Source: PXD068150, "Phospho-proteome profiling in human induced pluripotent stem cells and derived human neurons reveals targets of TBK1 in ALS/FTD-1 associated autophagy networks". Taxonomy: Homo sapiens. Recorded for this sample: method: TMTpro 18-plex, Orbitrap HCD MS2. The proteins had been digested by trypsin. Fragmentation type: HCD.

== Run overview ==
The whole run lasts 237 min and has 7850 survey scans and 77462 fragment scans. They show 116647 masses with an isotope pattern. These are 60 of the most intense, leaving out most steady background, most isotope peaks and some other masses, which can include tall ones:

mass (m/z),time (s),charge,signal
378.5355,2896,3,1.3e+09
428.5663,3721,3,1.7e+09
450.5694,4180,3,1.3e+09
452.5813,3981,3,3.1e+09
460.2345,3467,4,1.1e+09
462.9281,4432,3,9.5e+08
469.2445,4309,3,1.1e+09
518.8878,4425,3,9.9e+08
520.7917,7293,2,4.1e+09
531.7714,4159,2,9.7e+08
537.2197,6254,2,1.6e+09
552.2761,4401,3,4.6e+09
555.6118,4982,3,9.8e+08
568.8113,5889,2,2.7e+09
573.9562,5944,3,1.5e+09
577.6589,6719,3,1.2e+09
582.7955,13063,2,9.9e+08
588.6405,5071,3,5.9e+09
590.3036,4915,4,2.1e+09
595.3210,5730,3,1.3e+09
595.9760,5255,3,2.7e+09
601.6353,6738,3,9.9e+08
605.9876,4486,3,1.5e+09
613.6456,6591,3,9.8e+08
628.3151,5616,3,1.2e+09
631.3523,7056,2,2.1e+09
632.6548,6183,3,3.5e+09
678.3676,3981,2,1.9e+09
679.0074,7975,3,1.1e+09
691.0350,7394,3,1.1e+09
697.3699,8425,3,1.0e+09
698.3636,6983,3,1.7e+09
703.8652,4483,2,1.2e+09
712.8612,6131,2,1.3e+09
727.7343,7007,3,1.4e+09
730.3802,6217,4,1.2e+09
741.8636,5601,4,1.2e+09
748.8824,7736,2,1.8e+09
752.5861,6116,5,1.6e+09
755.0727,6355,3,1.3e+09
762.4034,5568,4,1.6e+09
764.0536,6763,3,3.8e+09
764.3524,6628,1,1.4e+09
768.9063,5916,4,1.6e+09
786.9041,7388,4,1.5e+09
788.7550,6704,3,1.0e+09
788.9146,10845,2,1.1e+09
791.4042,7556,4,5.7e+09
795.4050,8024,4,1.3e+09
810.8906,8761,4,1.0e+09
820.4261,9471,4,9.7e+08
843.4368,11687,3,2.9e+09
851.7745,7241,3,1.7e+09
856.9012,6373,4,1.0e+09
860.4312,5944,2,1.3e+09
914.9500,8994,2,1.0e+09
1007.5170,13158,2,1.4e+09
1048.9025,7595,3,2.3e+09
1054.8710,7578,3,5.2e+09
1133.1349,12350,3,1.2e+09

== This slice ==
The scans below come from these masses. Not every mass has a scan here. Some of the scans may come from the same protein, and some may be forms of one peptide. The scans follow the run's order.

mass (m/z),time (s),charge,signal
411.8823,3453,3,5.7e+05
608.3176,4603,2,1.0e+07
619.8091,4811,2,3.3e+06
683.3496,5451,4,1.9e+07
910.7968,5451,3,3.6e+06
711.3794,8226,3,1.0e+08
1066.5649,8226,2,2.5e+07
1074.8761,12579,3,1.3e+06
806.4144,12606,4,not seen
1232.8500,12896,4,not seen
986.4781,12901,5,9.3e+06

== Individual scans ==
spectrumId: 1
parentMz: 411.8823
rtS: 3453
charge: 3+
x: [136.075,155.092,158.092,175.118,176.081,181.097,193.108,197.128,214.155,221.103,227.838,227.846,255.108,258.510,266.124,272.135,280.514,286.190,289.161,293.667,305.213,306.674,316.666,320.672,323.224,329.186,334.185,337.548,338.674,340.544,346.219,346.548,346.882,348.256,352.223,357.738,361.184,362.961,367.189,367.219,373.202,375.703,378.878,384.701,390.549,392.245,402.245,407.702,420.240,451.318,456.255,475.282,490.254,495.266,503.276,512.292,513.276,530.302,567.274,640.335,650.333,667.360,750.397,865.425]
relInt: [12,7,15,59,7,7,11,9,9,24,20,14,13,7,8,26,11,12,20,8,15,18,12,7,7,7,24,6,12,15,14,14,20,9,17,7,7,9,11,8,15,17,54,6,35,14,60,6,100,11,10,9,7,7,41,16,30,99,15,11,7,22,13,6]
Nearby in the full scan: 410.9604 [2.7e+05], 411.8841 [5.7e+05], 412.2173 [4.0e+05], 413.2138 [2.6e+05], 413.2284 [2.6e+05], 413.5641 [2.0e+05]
Shortlist:
1) [+304.2071]-DM[+15.9949]HQINR	near certain, 99%
Ion assignments:
m/z 175.118: y1
m/z 289.161: y2
m/z 402.245: y3
m/z 530.302: y4
m/z 667.360: y5
m/z 334.185: y5^2
m/z 407.702: y6^2
m/z 420.240: b1
m/z 567.274: b2
m/z 158.092: y1-NH3
m/z 272.135: y2-NH3
m/z 512.292: y4-H2O
m/z 513.276: y4-NH3
m/z 650.333: y5-NH3
m/z 750.397: y6-CH4SO
m/z 375.703: y6-CH4SO^2
m/z 503.276: b2-CH4SO
m/z 640.335: b3-CH4SO
m/z 392.245: a1
m/z 390.549: parent-CH4SO^3
m/z 266.124: HQ internal
m/z 305.213: tag ion

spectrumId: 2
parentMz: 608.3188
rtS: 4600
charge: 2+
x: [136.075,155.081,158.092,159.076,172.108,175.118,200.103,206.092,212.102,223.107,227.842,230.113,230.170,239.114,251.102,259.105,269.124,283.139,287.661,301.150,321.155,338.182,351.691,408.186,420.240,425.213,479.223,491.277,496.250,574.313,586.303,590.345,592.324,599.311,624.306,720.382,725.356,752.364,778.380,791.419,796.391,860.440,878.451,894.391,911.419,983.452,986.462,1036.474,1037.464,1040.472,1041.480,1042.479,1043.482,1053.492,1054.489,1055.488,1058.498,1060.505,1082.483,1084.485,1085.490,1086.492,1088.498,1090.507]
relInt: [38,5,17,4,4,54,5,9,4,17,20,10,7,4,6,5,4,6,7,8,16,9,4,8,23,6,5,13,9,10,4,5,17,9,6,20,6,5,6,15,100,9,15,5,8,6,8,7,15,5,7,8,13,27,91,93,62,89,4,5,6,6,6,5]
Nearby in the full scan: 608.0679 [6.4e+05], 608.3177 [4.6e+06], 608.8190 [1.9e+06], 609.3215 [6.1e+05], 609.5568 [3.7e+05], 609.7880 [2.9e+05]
Shortlist:
1) [+304.2071]-DATQASYR	near certain, 99%
Ion assignments:
m/z 175.118: y1
m/z 338.182: y2
m/z 425.213: y3
m/z 496.250: y4
m/z 624.306: y5
m/z 725.356: y6
m/z 796.391: y7
m/z 420.240: b1
m/z 491.277: b2
m/z 592.324: b3
m/z 720.382: b4
m/z 791.419: b5
m/z 878.451: b6
m/z 158.092: y1-NH3
m/z 321.155: y2-NH3
m/z 408.186: y3-NH3
m/z 479.223: y4-NH3
m/z 778.380: y7-H2O
m/z 574.313: b3-H2O
m/z 860.440: b6-H2O
m/z 599.311: parent-H2O^2
m/z 159.076: AS internal
m/z 172.108: QA-CO internal
m/z 200.103: QA internal
m/z 212.102: TQ-H2O internal
m/z 223.107: SY-CO internal
m/z 230.113: TQ internal
m/z 251.102: SY internal
m/z 283.139: ATQ-H2O internal
m/z 301.150: ATQ internal
m/z 136.075: imm. Y

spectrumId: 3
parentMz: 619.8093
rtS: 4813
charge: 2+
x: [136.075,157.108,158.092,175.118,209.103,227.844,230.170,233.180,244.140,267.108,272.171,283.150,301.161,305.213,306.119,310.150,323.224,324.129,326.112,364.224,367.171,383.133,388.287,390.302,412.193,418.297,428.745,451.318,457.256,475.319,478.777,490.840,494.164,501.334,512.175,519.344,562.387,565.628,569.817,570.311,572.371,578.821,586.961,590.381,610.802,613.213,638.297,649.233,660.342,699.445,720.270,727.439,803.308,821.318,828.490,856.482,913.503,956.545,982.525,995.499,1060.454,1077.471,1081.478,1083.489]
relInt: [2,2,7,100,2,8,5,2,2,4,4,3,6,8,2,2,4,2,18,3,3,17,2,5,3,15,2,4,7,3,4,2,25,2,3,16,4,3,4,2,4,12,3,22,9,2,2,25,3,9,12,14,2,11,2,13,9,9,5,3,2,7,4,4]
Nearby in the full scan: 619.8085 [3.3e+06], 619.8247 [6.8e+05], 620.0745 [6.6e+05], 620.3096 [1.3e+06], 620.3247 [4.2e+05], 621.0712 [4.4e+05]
Shortlist:
1) [+304.2071]-LTAHEGC[+47.9847]R	very likely, 90%
Ion assignments:
m/z 175.118: y1
m/z 326.112: y2
m/z 383.133: y3
m/z 512.175: y4
m/z 649.233: y5
m/z 720.270: y6
m/z 821.318: y7
m/z 418.297: b1
m/z 519.344: b2
m/z 590.381: b3
m/z 727.439: b4
m/z 364.224: b4^2
m/z 856.482: b5
m/z 428.745: b5^2
m/z 913.503: b6
m/z 457.256: b6^2
m/z 157.108: y1-H2O
m/z 158.092: y1-NH3
m/z 494.164: y4-H2O
m/z 803.308: y7-H2O
m/z 501.334: b2-H2O
m/z 572.371: b3-H2O
m/z 390.302: a1
m/z 562.387: a3
m/z 699.445: a4
m/z 828.490: a5
m/z 610.802: parent-H2O^2
m/z 209.103: AH internal
m/z 267.108: HE internal
m/z 306.119: HEG-H2O internal
m/z 310.150: TAH internal
m/z 324.129: HEG internal
m/z 305.213: tag ion

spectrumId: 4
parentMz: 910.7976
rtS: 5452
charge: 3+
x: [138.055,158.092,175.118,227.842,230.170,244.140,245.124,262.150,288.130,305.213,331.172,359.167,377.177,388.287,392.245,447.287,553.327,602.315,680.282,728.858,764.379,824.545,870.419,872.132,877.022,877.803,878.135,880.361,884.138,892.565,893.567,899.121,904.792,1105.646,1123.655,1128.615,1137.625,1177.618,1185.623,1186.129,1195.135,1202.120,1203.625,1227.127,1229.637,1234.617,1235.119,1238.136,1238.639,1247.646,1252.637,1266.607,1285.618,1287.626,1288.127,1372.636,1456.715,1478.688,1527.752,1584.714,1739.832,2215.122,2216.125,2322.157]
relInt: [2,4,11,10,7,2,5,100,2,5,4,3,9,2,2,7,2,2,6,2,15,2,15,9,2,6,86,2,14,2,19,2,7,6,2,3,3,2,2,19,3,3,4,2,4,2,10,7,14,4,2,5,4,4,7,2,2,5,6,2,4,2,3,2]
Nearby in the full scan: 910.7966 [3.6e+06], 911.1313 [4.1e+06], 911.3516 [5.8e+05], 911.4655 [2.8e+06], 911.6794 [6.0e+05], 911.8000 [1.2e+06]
Shortlist:
1) [+304.2071]-SK[+304.2071]S[+79.9663]PDAGSK[+304.2071]AESSEN[+0.9840]SR	very likely, 90%
Ion assignments:
m/z 175.118: y1
m/z 262.150: y2
m/z 377.177: y3
m/z 680.282: y6
m/z 880.361: y8
m/z 1456.715: y11
m/z 728.858: y11^2
m/z 1527.752: y12
m/z 764.379: y12^2
m/z 1739.832: y14
m/z 870.419: y14^2
m/z 392.245: b1
m/z 824.545: b2
m/z 1203.625: b5
m/z 602.315: b5^2
m/z 1235.119: b15^2
m/z 158.092: y1-NH3
m/z 244.140: y2-H2O
m/z 245.124: y2-NH3
m/z 359.167: y3-H2O
m/z 893.567: b3-H3PO4
m/z 447.287: b3-H3PO4^2
m/z 1105.646: b5-H3PO4
m/z 553.327: b5-H3PO4^2
m/z 877.022: b9-H3PO4^2
m/z 1128.615: b14-H3PO4^2
m/z 1186.129: b15-H3PO4^2
m/z 1229.637: b16-H3PO4^2
m/z 878.135: parent-H3PO4^3
m/z 904.792: parent-H2O^3
m/z 305.213: tag ion

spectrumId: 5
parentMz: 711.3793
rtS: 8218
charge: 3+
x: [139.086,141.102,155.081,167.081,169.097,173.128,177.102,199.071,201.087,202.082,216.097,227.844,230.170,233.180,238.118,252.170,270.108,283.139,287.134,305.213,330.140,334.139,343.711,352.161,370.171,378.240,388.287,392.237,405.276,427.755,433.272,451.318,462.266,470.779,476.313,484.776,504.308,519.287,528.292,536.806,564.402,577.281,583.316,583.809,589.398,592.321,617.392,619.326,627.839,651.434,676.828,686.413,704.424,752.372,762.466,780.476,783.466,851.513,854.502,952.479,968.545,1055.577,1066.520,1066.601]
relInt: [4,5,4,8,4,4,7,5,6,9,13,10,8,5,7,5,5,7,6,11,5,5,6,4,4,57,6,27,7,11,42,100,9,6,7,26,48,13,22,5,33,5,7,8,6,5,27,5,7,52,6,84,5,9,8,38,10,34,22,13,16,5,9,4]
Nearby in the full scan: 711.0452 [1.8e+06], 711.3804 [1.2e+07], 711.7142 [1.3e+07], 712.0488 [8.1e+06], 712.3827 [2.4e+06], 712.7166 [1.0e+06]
Shortlist:
1) [+304.2071]-QALS[+79.9663]PANSQAESIK[+304.2071]	near certain, 99%
Ion assignments:
m/z 451.318: y1
m/z 564.402: y2
m/z 651.434: y3
m/z 780.476: y4
m/z 851.513: y5
m/z 1066.601: y7
m/z 433.272: b1
m/z 504.308: b2
m/z 617.392: b3
m/z 952.479: b6
m/z 1066.520: b7
m/z 762.466: y4-H2O
m/z 686.413: b4-H3PO4
m/z 783.466: b5-H3PO4
m/z 854.502: b6-H3PO4
m/z 968.545: b7-H3PO4
m/z 1055.577: b8-H3PO4
m/z 405.276: a1
m/z 476.313: a2
m/z 589.398: a3
m/z 141.102: PA-CO internal
m/z 169.097: PA internal
m/z 201.087: AE internal
m/z 202.082: NS internal
m/z 216.097: SQ internal
m/z 283.139: PAN internal
m/z 287.134: SQA internal
m/z 330.140: NSQ internal
m/z 370.171: PANS internal
m/z 305.213: tag ion

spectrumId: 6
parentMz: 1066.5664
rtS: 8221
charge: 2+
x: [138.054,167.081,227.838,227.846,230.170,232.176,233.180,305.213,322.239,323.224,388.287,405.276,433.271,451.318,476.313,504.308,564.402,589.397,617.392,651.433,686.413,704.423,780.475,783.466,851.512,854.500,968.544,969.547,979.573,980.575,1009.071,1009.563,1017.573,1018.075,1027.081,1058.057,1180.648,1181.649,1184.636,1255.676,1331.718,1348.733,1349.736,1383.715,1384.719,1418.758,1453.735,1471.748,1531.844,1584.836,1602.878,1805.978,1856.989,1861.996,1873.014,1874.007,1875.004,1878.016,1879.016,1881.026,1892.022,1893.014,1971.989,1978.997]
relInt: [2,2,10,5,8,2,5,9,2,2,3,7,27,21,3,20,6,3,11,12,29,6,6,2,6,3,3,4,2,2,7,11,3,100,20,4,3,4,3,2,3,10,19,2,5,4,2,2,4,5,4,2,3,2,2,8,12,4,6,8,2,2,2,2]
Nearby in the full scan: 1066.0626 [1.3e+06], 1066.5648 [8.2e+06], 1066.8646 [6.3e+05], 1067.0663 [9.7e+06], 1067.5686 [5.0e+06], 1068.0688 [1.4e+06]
The same neutral mass as scan 5, in a different charge state and at about the same time. Recurring here: scan 5's b1, b2, b3, y1, y2, y3, y4 and y5.
Shortlist:
1) [+304.2071]-QALS[+79.9663]PANSQAESIK[+304.2071]	near certain, 99%
Ion assignments:
m/z 451.318: y1
m/z 564.402: y2
m/z 651.433: y3
m/z 780.475: y4
m/z 851.512: y5
m/z 979.573: y6
m/z 1180.648: y8
m/z 1348.733: y10
m/z 433.271: b1
m/z 504.308: b2
m/z 617.392: b3
m/z 1331.718: y10-NH3
m/z 686.413: b4-H3PO4
m/z 783.466: b5-H3PO4
m/z 854.500: b6-H3PO4
m/z 968.544: b7-H3PO4
m/z 1383.715: b11-H3PO4
m/z 405.276: a1
m/z 476.313: a2
m/z 589.397: a3
m/z 1017.573: parent-H3PO4^2
m/z 1058.057: parent-NH3^2
m/z 305.213: tag ion
m/z 980.575: y6 13C
m/z 1181.649: y8 13C

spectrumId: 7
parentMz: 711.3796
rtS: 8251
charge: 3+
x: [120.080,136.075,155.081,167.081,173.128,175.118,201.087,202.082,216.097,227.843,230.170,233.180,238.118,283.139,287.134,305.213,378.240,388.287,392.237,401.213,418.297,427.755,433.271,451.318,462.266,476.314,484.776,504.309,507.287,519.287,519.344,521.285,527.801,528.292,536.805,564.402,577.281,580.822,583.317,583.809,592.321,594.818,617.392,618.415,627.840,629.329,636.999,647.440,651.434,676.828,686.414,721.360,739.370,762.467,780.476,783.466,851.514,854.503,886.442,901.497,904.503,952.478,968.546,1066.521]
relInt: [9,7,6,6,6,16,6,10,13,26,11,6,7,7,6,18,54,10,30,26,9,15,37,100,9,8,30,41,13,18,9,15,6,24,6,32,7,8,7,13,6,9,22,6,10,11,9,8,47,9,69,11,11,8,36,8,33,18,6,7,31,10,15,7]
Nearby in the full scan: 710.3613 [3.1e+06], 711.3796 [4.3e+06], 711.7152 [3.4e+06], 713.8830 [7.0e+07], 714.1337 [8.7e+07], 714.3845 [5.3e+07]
The same precursor as scan 5. Shared peaks include that scan's b3, b6, b7, y1, y2, y3, y4 and y5.
Shortlist:
1) [+304.2071]-QALS[+79.9663]PANSQAESIK[+304.2071]	near certain, 99%
Ion assignments:
m/z 451.318: y1
m/z 564.402: y2
m/z 651.434: y3
m/z 780.476: y4
m/z 851.514: y5
m/z 433.271: b1
m/z 504.309: b2
m/z 617.392: b3
m/z 952.478: b6
m/z 1066.521: b7
m/z 762.467: y4-H2O
m/z 686.414: b4-H3PO4
m/z 783.466: b5-H3PO4
m/z 854.503: b6-H3PO4
m/z 968.546: b7-H3PO4
m/z 476.314: a2
m/z 201.087: AE internal
m/z 202.082: NS internal
m/z 216.097: SQ internal
m/z 283.139: PAN internal
m/z 287.134: SQA internal
m/z 305.213: tag ion

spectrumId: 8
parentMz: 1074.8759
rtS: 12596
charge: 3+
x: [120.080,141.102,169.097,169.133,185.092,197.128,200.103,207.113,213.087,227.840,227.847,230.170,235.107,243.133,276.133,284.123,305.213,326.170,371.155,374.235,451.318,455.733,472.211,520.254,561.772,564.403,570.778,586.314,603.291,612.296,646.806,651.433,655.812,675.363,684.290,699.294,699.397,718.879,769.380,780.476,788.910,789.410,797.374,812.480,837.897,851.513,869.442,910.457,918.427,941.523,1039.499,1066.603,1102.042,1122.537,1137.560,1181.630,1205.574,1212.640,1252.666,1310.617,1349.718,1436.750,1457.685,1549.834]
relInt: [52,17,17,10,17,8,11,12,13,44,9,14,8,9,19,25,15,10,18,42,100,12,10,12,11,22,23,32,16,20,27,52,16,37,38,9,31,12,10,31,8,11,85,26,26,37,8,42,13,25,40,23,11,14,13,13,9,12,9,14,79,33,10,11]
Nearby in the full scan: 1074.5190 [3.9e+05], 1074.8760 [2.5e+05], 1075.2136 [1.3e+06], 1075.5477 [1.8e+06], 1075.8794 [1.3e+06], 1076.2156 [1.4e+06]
Compared with scan 6, this peptide measures about 1090.49 Da heavier. Recurring here: that scan's y1, y2, y3, y4 and y5.
Shortlist:
1) [+304.2071]-S[+79.9663]PDILETTSFQALSPANSQAESIK[+304.2071]	very likely, 90%
Ion assignments:
m/z 451.318: y1
m/z 564.403: y2
m/z 651.433: y3
m/z 780.476: y4
m/z 851.513: y5
m/z 1066.603: y7
m/z 472.211: b1
m/z 684.290: b3
m/z 797.374: b4
m/z 910.457: b5
m/z 1039.499: b6
m/z 586.314: b3-H3PO4
m/z 699.397: b4-H3PO4
m/z 812.480: b5-H3PO4
m/z 941.523: b6-H3PO4
m/z 1122.537: b7-H2O
m/z 1310.617: b9-H2O
m/z 1457.685: b10-H2O
m/z 769.380: a4
m/z 141.102: PA-CO internal
m/z 169.097: PA internal
m/z 185.092: SP internal
m/z 200.103: QA internal
m/z 207.113: SF-CO internal
m/z 213.087: PD internal
m/z 235.107: SF internal
m/z 243.133: LE internal
m/z 276.133: FQ internal
m/z 326.170: PDI internal
m/z 120.080: imm. F
m/z 305.213: tag ion

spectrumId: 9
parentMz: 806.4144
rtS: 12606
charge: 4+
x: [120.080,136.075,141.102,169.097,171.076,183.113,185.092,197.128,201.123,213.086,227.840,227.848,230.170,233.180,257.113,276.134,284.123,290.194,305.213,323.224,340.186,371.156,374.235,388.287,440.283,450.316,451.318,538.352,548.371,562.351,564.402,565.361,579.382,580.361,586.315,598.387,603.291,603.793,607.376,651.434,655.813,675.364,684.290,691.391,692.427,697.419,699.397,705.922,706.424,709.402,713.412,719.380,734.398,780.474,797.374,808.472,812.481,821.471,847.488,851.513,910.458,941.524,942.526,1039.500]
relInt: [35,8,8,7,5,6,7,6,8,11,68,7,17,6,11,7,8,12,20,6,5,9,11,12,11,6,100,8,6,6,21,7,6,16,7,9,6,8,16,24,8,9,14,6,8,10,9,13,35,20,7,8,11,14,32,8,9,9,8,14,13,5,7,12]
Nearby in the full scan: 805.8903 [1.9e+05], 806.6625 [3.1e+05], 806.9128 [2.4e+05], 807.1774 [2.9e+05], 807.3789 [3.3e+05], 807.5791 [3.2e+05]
The same neutral mass as scan 8, at another charge and at about the same time. Shared peaks include that scan's b4, b5, b6, y1, y2, y3, y4 and y5.
Shortlist:
1) [+304.2071]-S[+79.9663]PDILETTSFQALSPANSQAESIK[+304.2071]	very likely, 90%
Ion assignments:
m/z 451.318: y1
m/z 564.402: y2
m/z 651.434: y3
m/z 780.474: y4
m/z 851.513: y5
m/z 684.290: b3
m/z 797.374: b4
m/z 910.458: b5
m/z 1039.500: b6
m/z 586.315: b3-H3PO4
m/z 699.397: b4-H3PO4
m/z 812.481: b5-H3PO4
m/z 941.524: b6-H3PO4
m/z 120.080: imm. F
m/z 305.213: tag ion

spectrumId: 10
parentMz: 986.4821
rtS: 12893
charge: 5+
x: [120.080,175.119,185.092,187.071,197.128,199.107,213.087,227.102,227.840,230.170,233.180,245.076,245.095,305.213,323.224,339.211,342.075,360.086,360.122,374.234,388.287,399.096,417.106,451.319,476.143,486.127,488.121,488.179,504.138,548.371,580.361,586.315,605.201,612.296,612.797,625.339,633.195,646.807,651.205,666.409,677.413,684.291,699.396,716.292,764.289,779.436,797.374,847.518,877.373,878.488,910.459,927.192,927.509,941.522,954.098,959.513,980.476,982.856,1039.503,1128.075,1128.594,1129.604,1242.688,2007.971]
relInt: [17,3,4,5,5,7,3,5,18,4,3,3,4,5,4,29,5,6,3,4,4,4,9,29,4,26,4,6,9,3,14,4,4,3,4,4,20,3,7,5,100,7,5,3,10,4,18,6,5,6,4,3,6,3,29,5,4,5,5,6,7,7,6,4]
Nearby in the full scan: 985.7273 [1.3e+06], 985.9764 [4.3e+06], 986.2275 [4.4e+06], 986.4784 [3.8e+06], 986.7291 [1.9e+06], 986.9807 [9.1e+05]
Shortlist:
1) [+304.2071]-S[+79.9663]PDILETTSFQALS[+79.9663]PANSQAESIK[+304.2071]S[+79.9663]K[+304.2071]S[+79.9663]PDAGSK[+304.2071]	long shot, 10%
2) [+304.2071]-S[+79.9663]PDILETTSFQALS[+79.9663]PANSQAES[+79.9663]IK[+304.2071]SK[+304.2071]S[+79.9663]PDAGSK[+304.2071]	long shot, 10%
3) [+304.2071]-S[+79.9663]PDILET[+79.9663]TSFQALSPANSQAESIK[+304.2071]S[+79.9663]K[+304.2071]S[+79.9663]PDAGSK[+304.2071]	long shot, 5%
4) [+304.2071]-S[+79.9663]PDILET[+79.9663]TSFQALSPANSQAES[+79.9663]IK[+304.2071]SK[+304.2071]S[+79.9663]PDAGSK[+304.2071]	long shot, 5%
Ion assignments for the leading candidate:
m/z 451.319: y1
m/z 666.409: y4
m/z 878.488: y6
m/z 684.291: b3
m/z 797.374: b4
m/z 910.459: b5
m/z 1039.503: b6
m/z 586.315: b3-H3PO4
m/z 699.396: b4-H3PO4
m/z 941.522: b6-H3PO4
m/z 120.080: imm. F
m/z 305.213: tag ion

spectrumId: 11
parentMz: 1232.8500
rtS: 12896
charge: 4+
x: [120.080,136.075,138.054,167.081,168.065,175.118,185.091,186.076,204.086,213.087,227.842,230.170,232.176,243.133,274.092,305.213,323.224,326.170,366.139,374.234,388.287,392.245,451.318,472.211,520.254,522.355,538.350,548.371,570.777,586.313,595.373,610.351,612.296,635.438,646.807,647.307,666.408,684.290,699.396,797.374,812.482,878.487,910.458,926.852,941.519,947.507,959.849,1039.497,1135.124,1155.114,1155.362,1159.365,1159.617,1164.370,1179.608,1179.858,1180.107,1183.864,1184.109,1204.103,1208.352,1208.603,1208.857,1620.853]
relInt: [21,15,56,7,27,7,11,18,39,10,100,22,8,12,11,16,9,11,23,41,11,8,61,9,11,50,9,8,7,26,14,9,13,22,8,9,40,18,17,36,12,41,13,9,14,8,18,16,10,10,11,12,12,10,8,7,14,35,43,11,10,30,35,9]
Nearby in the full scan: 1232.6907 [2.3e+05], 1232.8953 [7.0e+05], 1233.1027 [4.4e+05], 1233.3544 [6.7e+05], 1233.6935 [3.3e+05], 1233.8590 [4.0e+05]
Shortlist:
1) [+304.2071]-S[+79.9663]PDILETT[+79.9663]SFQALSPANSQAES[+79.9663]IK[+304.2071]SK[+304.2071]S[+79.9663]PDAGSK[+304.2071]	long shot, 15%
2) [+304.2071]-S[+79.9663]PDILETTSFQALS[+79.9663]PANSQAES[+79.9663]IK[+304.2071]SK[+304.2071]S[+79.9663]PDAGSK[+304.2071]	long shot, 15%
3) [+304.2071]-S[+79.9663]PDILETT[+79.9663]SFQALSPANSQAESIK[+304.2071]S[+79.9663]K[+304.2071]S[+79.9663]PDAGSK[+304.2071]	long shot, 15%
4) [+304.2071]-S[+79.9663]PDILETTSFQALS[+79.9663]PANSQAESIK[+304.2071]S[+79.9663]K[+304.2071]S[+79.9663]PDAGSK[+304.2071]	long shot, 10%
Ion assignments for the leading candidate:
m/z 451.318: y1
m/z 538.350: y2
m/z 595.373: y3
m/z 666.408: y4
m/z 878.487: y6
m/z 472.211: b1
m/z 684.290: b3
m/z 797.374: b4
m/z 910.458: b5
m/z 1039.497: b6
m/z 947.507: y7-H3PO4
m/z 586.313: b3-H3PO4
m/z 699.396: b4-H3PO4
m/z 812.482: b5-H3PO4
m/z 941.519: b6-H3PO4
m/z 1208.352: parent-H3PO4^4
m/z 326.170: PDI internal
m/z 120.080: imm. F
m/z 305.213: tag ion
m/z 1208.603: parent-H3PO4^4 13C
m/z 1208.857: parent-H3PO4^4 13C2

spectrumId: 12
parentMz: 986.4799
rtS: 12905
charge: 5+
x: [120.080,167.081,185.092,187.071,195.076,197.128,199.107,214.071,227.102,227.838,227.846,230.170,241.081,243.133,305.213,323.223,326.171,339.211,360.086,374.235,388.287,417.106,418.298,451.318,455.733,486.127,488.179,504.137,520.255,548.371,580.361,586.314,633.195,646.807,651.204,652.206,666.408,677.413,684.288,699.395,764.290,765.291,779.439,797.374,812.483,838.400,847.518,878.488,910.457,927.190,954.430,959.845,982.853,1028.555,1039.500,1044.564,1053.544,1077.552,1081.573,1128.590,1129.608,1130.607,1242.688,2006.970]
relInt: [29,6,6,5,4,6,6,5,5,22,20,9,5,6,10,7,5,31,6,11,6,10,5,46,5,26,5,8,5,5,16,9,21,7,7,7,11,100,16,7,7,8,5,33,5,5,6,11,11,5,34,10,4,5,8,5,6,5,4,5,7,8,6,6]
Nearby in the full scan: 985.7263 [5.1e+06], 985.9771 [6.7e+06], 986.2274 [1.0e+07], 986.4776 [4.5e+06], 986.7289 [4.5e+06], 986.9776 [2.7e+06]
Shortlist:
1) [+304.2071]-S[+79.9663]PDILETTSFQALS[+79.9663]PANSQAESIK[+304.2071]S[+79.9663]K[+304.2071]S[+79.9663]PDAGSK[+304.2071]	long shot, 10%
2) [+304.2071]-S[+79.9663]PDILETTSFQALS[+79.9663]PANSQAES[+79.9663]IK[+304.2071]SK[+304.2071]S[+79.9663]PDAGSK[+304.2071]	long shot, 10%
Ion assignments for the leading candidate:
m/z 451.318: y1
m/z 666.408: y4
m/z 878.488: y6
m/z 684.288: b3
m/z 797.374: b4
m/z 910.457: b5
m/z 1039.500: b6
m/z 586.314: b3-H3PO4
m/z 699.395: b4-H3PO4
m/z 812.483: b5-H3PO4
m/z 326.171: PDI internal
m/z 120.080: imm. F
m/z 305.213: tag ion

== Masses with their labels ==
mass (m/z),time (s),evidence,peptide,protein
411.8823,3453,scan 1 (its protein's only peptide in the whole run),[+304.2071]-DM[+15.9949]HQINR,SORBS1 (rests on one peptide)
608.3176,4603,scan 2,[+304.2071]-DATQASYR,LLGL1
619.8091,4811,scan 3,[+304.2071]-LTAHEGC[+47.9847]R,LLGL1
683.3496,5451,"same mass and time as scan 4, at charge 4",[+304.2071]-SK[+304.2071]S[+79.9663]PDAGSK[+304.2071]AESSEN[+0.9840]SR,SALL4
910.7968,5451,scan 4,[+304.2071]-SK[+304.2071]S[+79.9663]PDAGSK[+304.2071]AESSEN[+0.9840]SR,SALL4
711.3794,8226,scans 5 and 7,[+304.2071]-QALS[+79.9663]PANSQAESIK[+304.2071],SALL4
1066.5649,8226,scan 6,[+304.2071]-QALS[+79.9663]PANSQAESIK[+304.2071],SALL4
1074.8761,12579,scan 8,[+304.2071]-S[+79.9663]PDILETTSFQALSPANSQAESIK[+304.2071],SALL4
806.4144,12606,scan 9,[+304.2071]-S[+79.9663]PDILETTSFQALSPANSQAESIK[+304.2071],SALL4
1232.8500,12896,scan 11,[+304.2071]-S[+79.9663]PDILETT[+79.9663]SFQALSPANSQAES[+79.9663]IK[+304.2071]SK[+304.2071]S[+79.9663]PDAGSK[+304.2071] (only a guess),"SALL4, if the peptide is right"
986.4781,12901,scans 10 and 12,[+304.2071]-S[+79.9663]PDILETTSFQALS[+79.9663]PANSQAESIK[+304.2071]S[+79.9663]K[+304.2071]S[+79.9663]PDAGSK[+304.2071] (only a guess),"SALL4, if the peptide is right"

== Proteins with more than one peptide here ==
- Scans 2 and 3: 2 peptides of Lethal(2) giant larvae protein homolog 1 (LLGL1, Q15334). These scans cover residues 849-856 and 956-963 of its 1064 residues.
- Scans 4, 5, 6, 7, 8 and 9: 3 peptides of Sal-like protein 4 (SALL4, Q9UJQ4). These scans cover residues 776-816 of its 1053 residues. Scans 10, 11 and 12 may belong here too.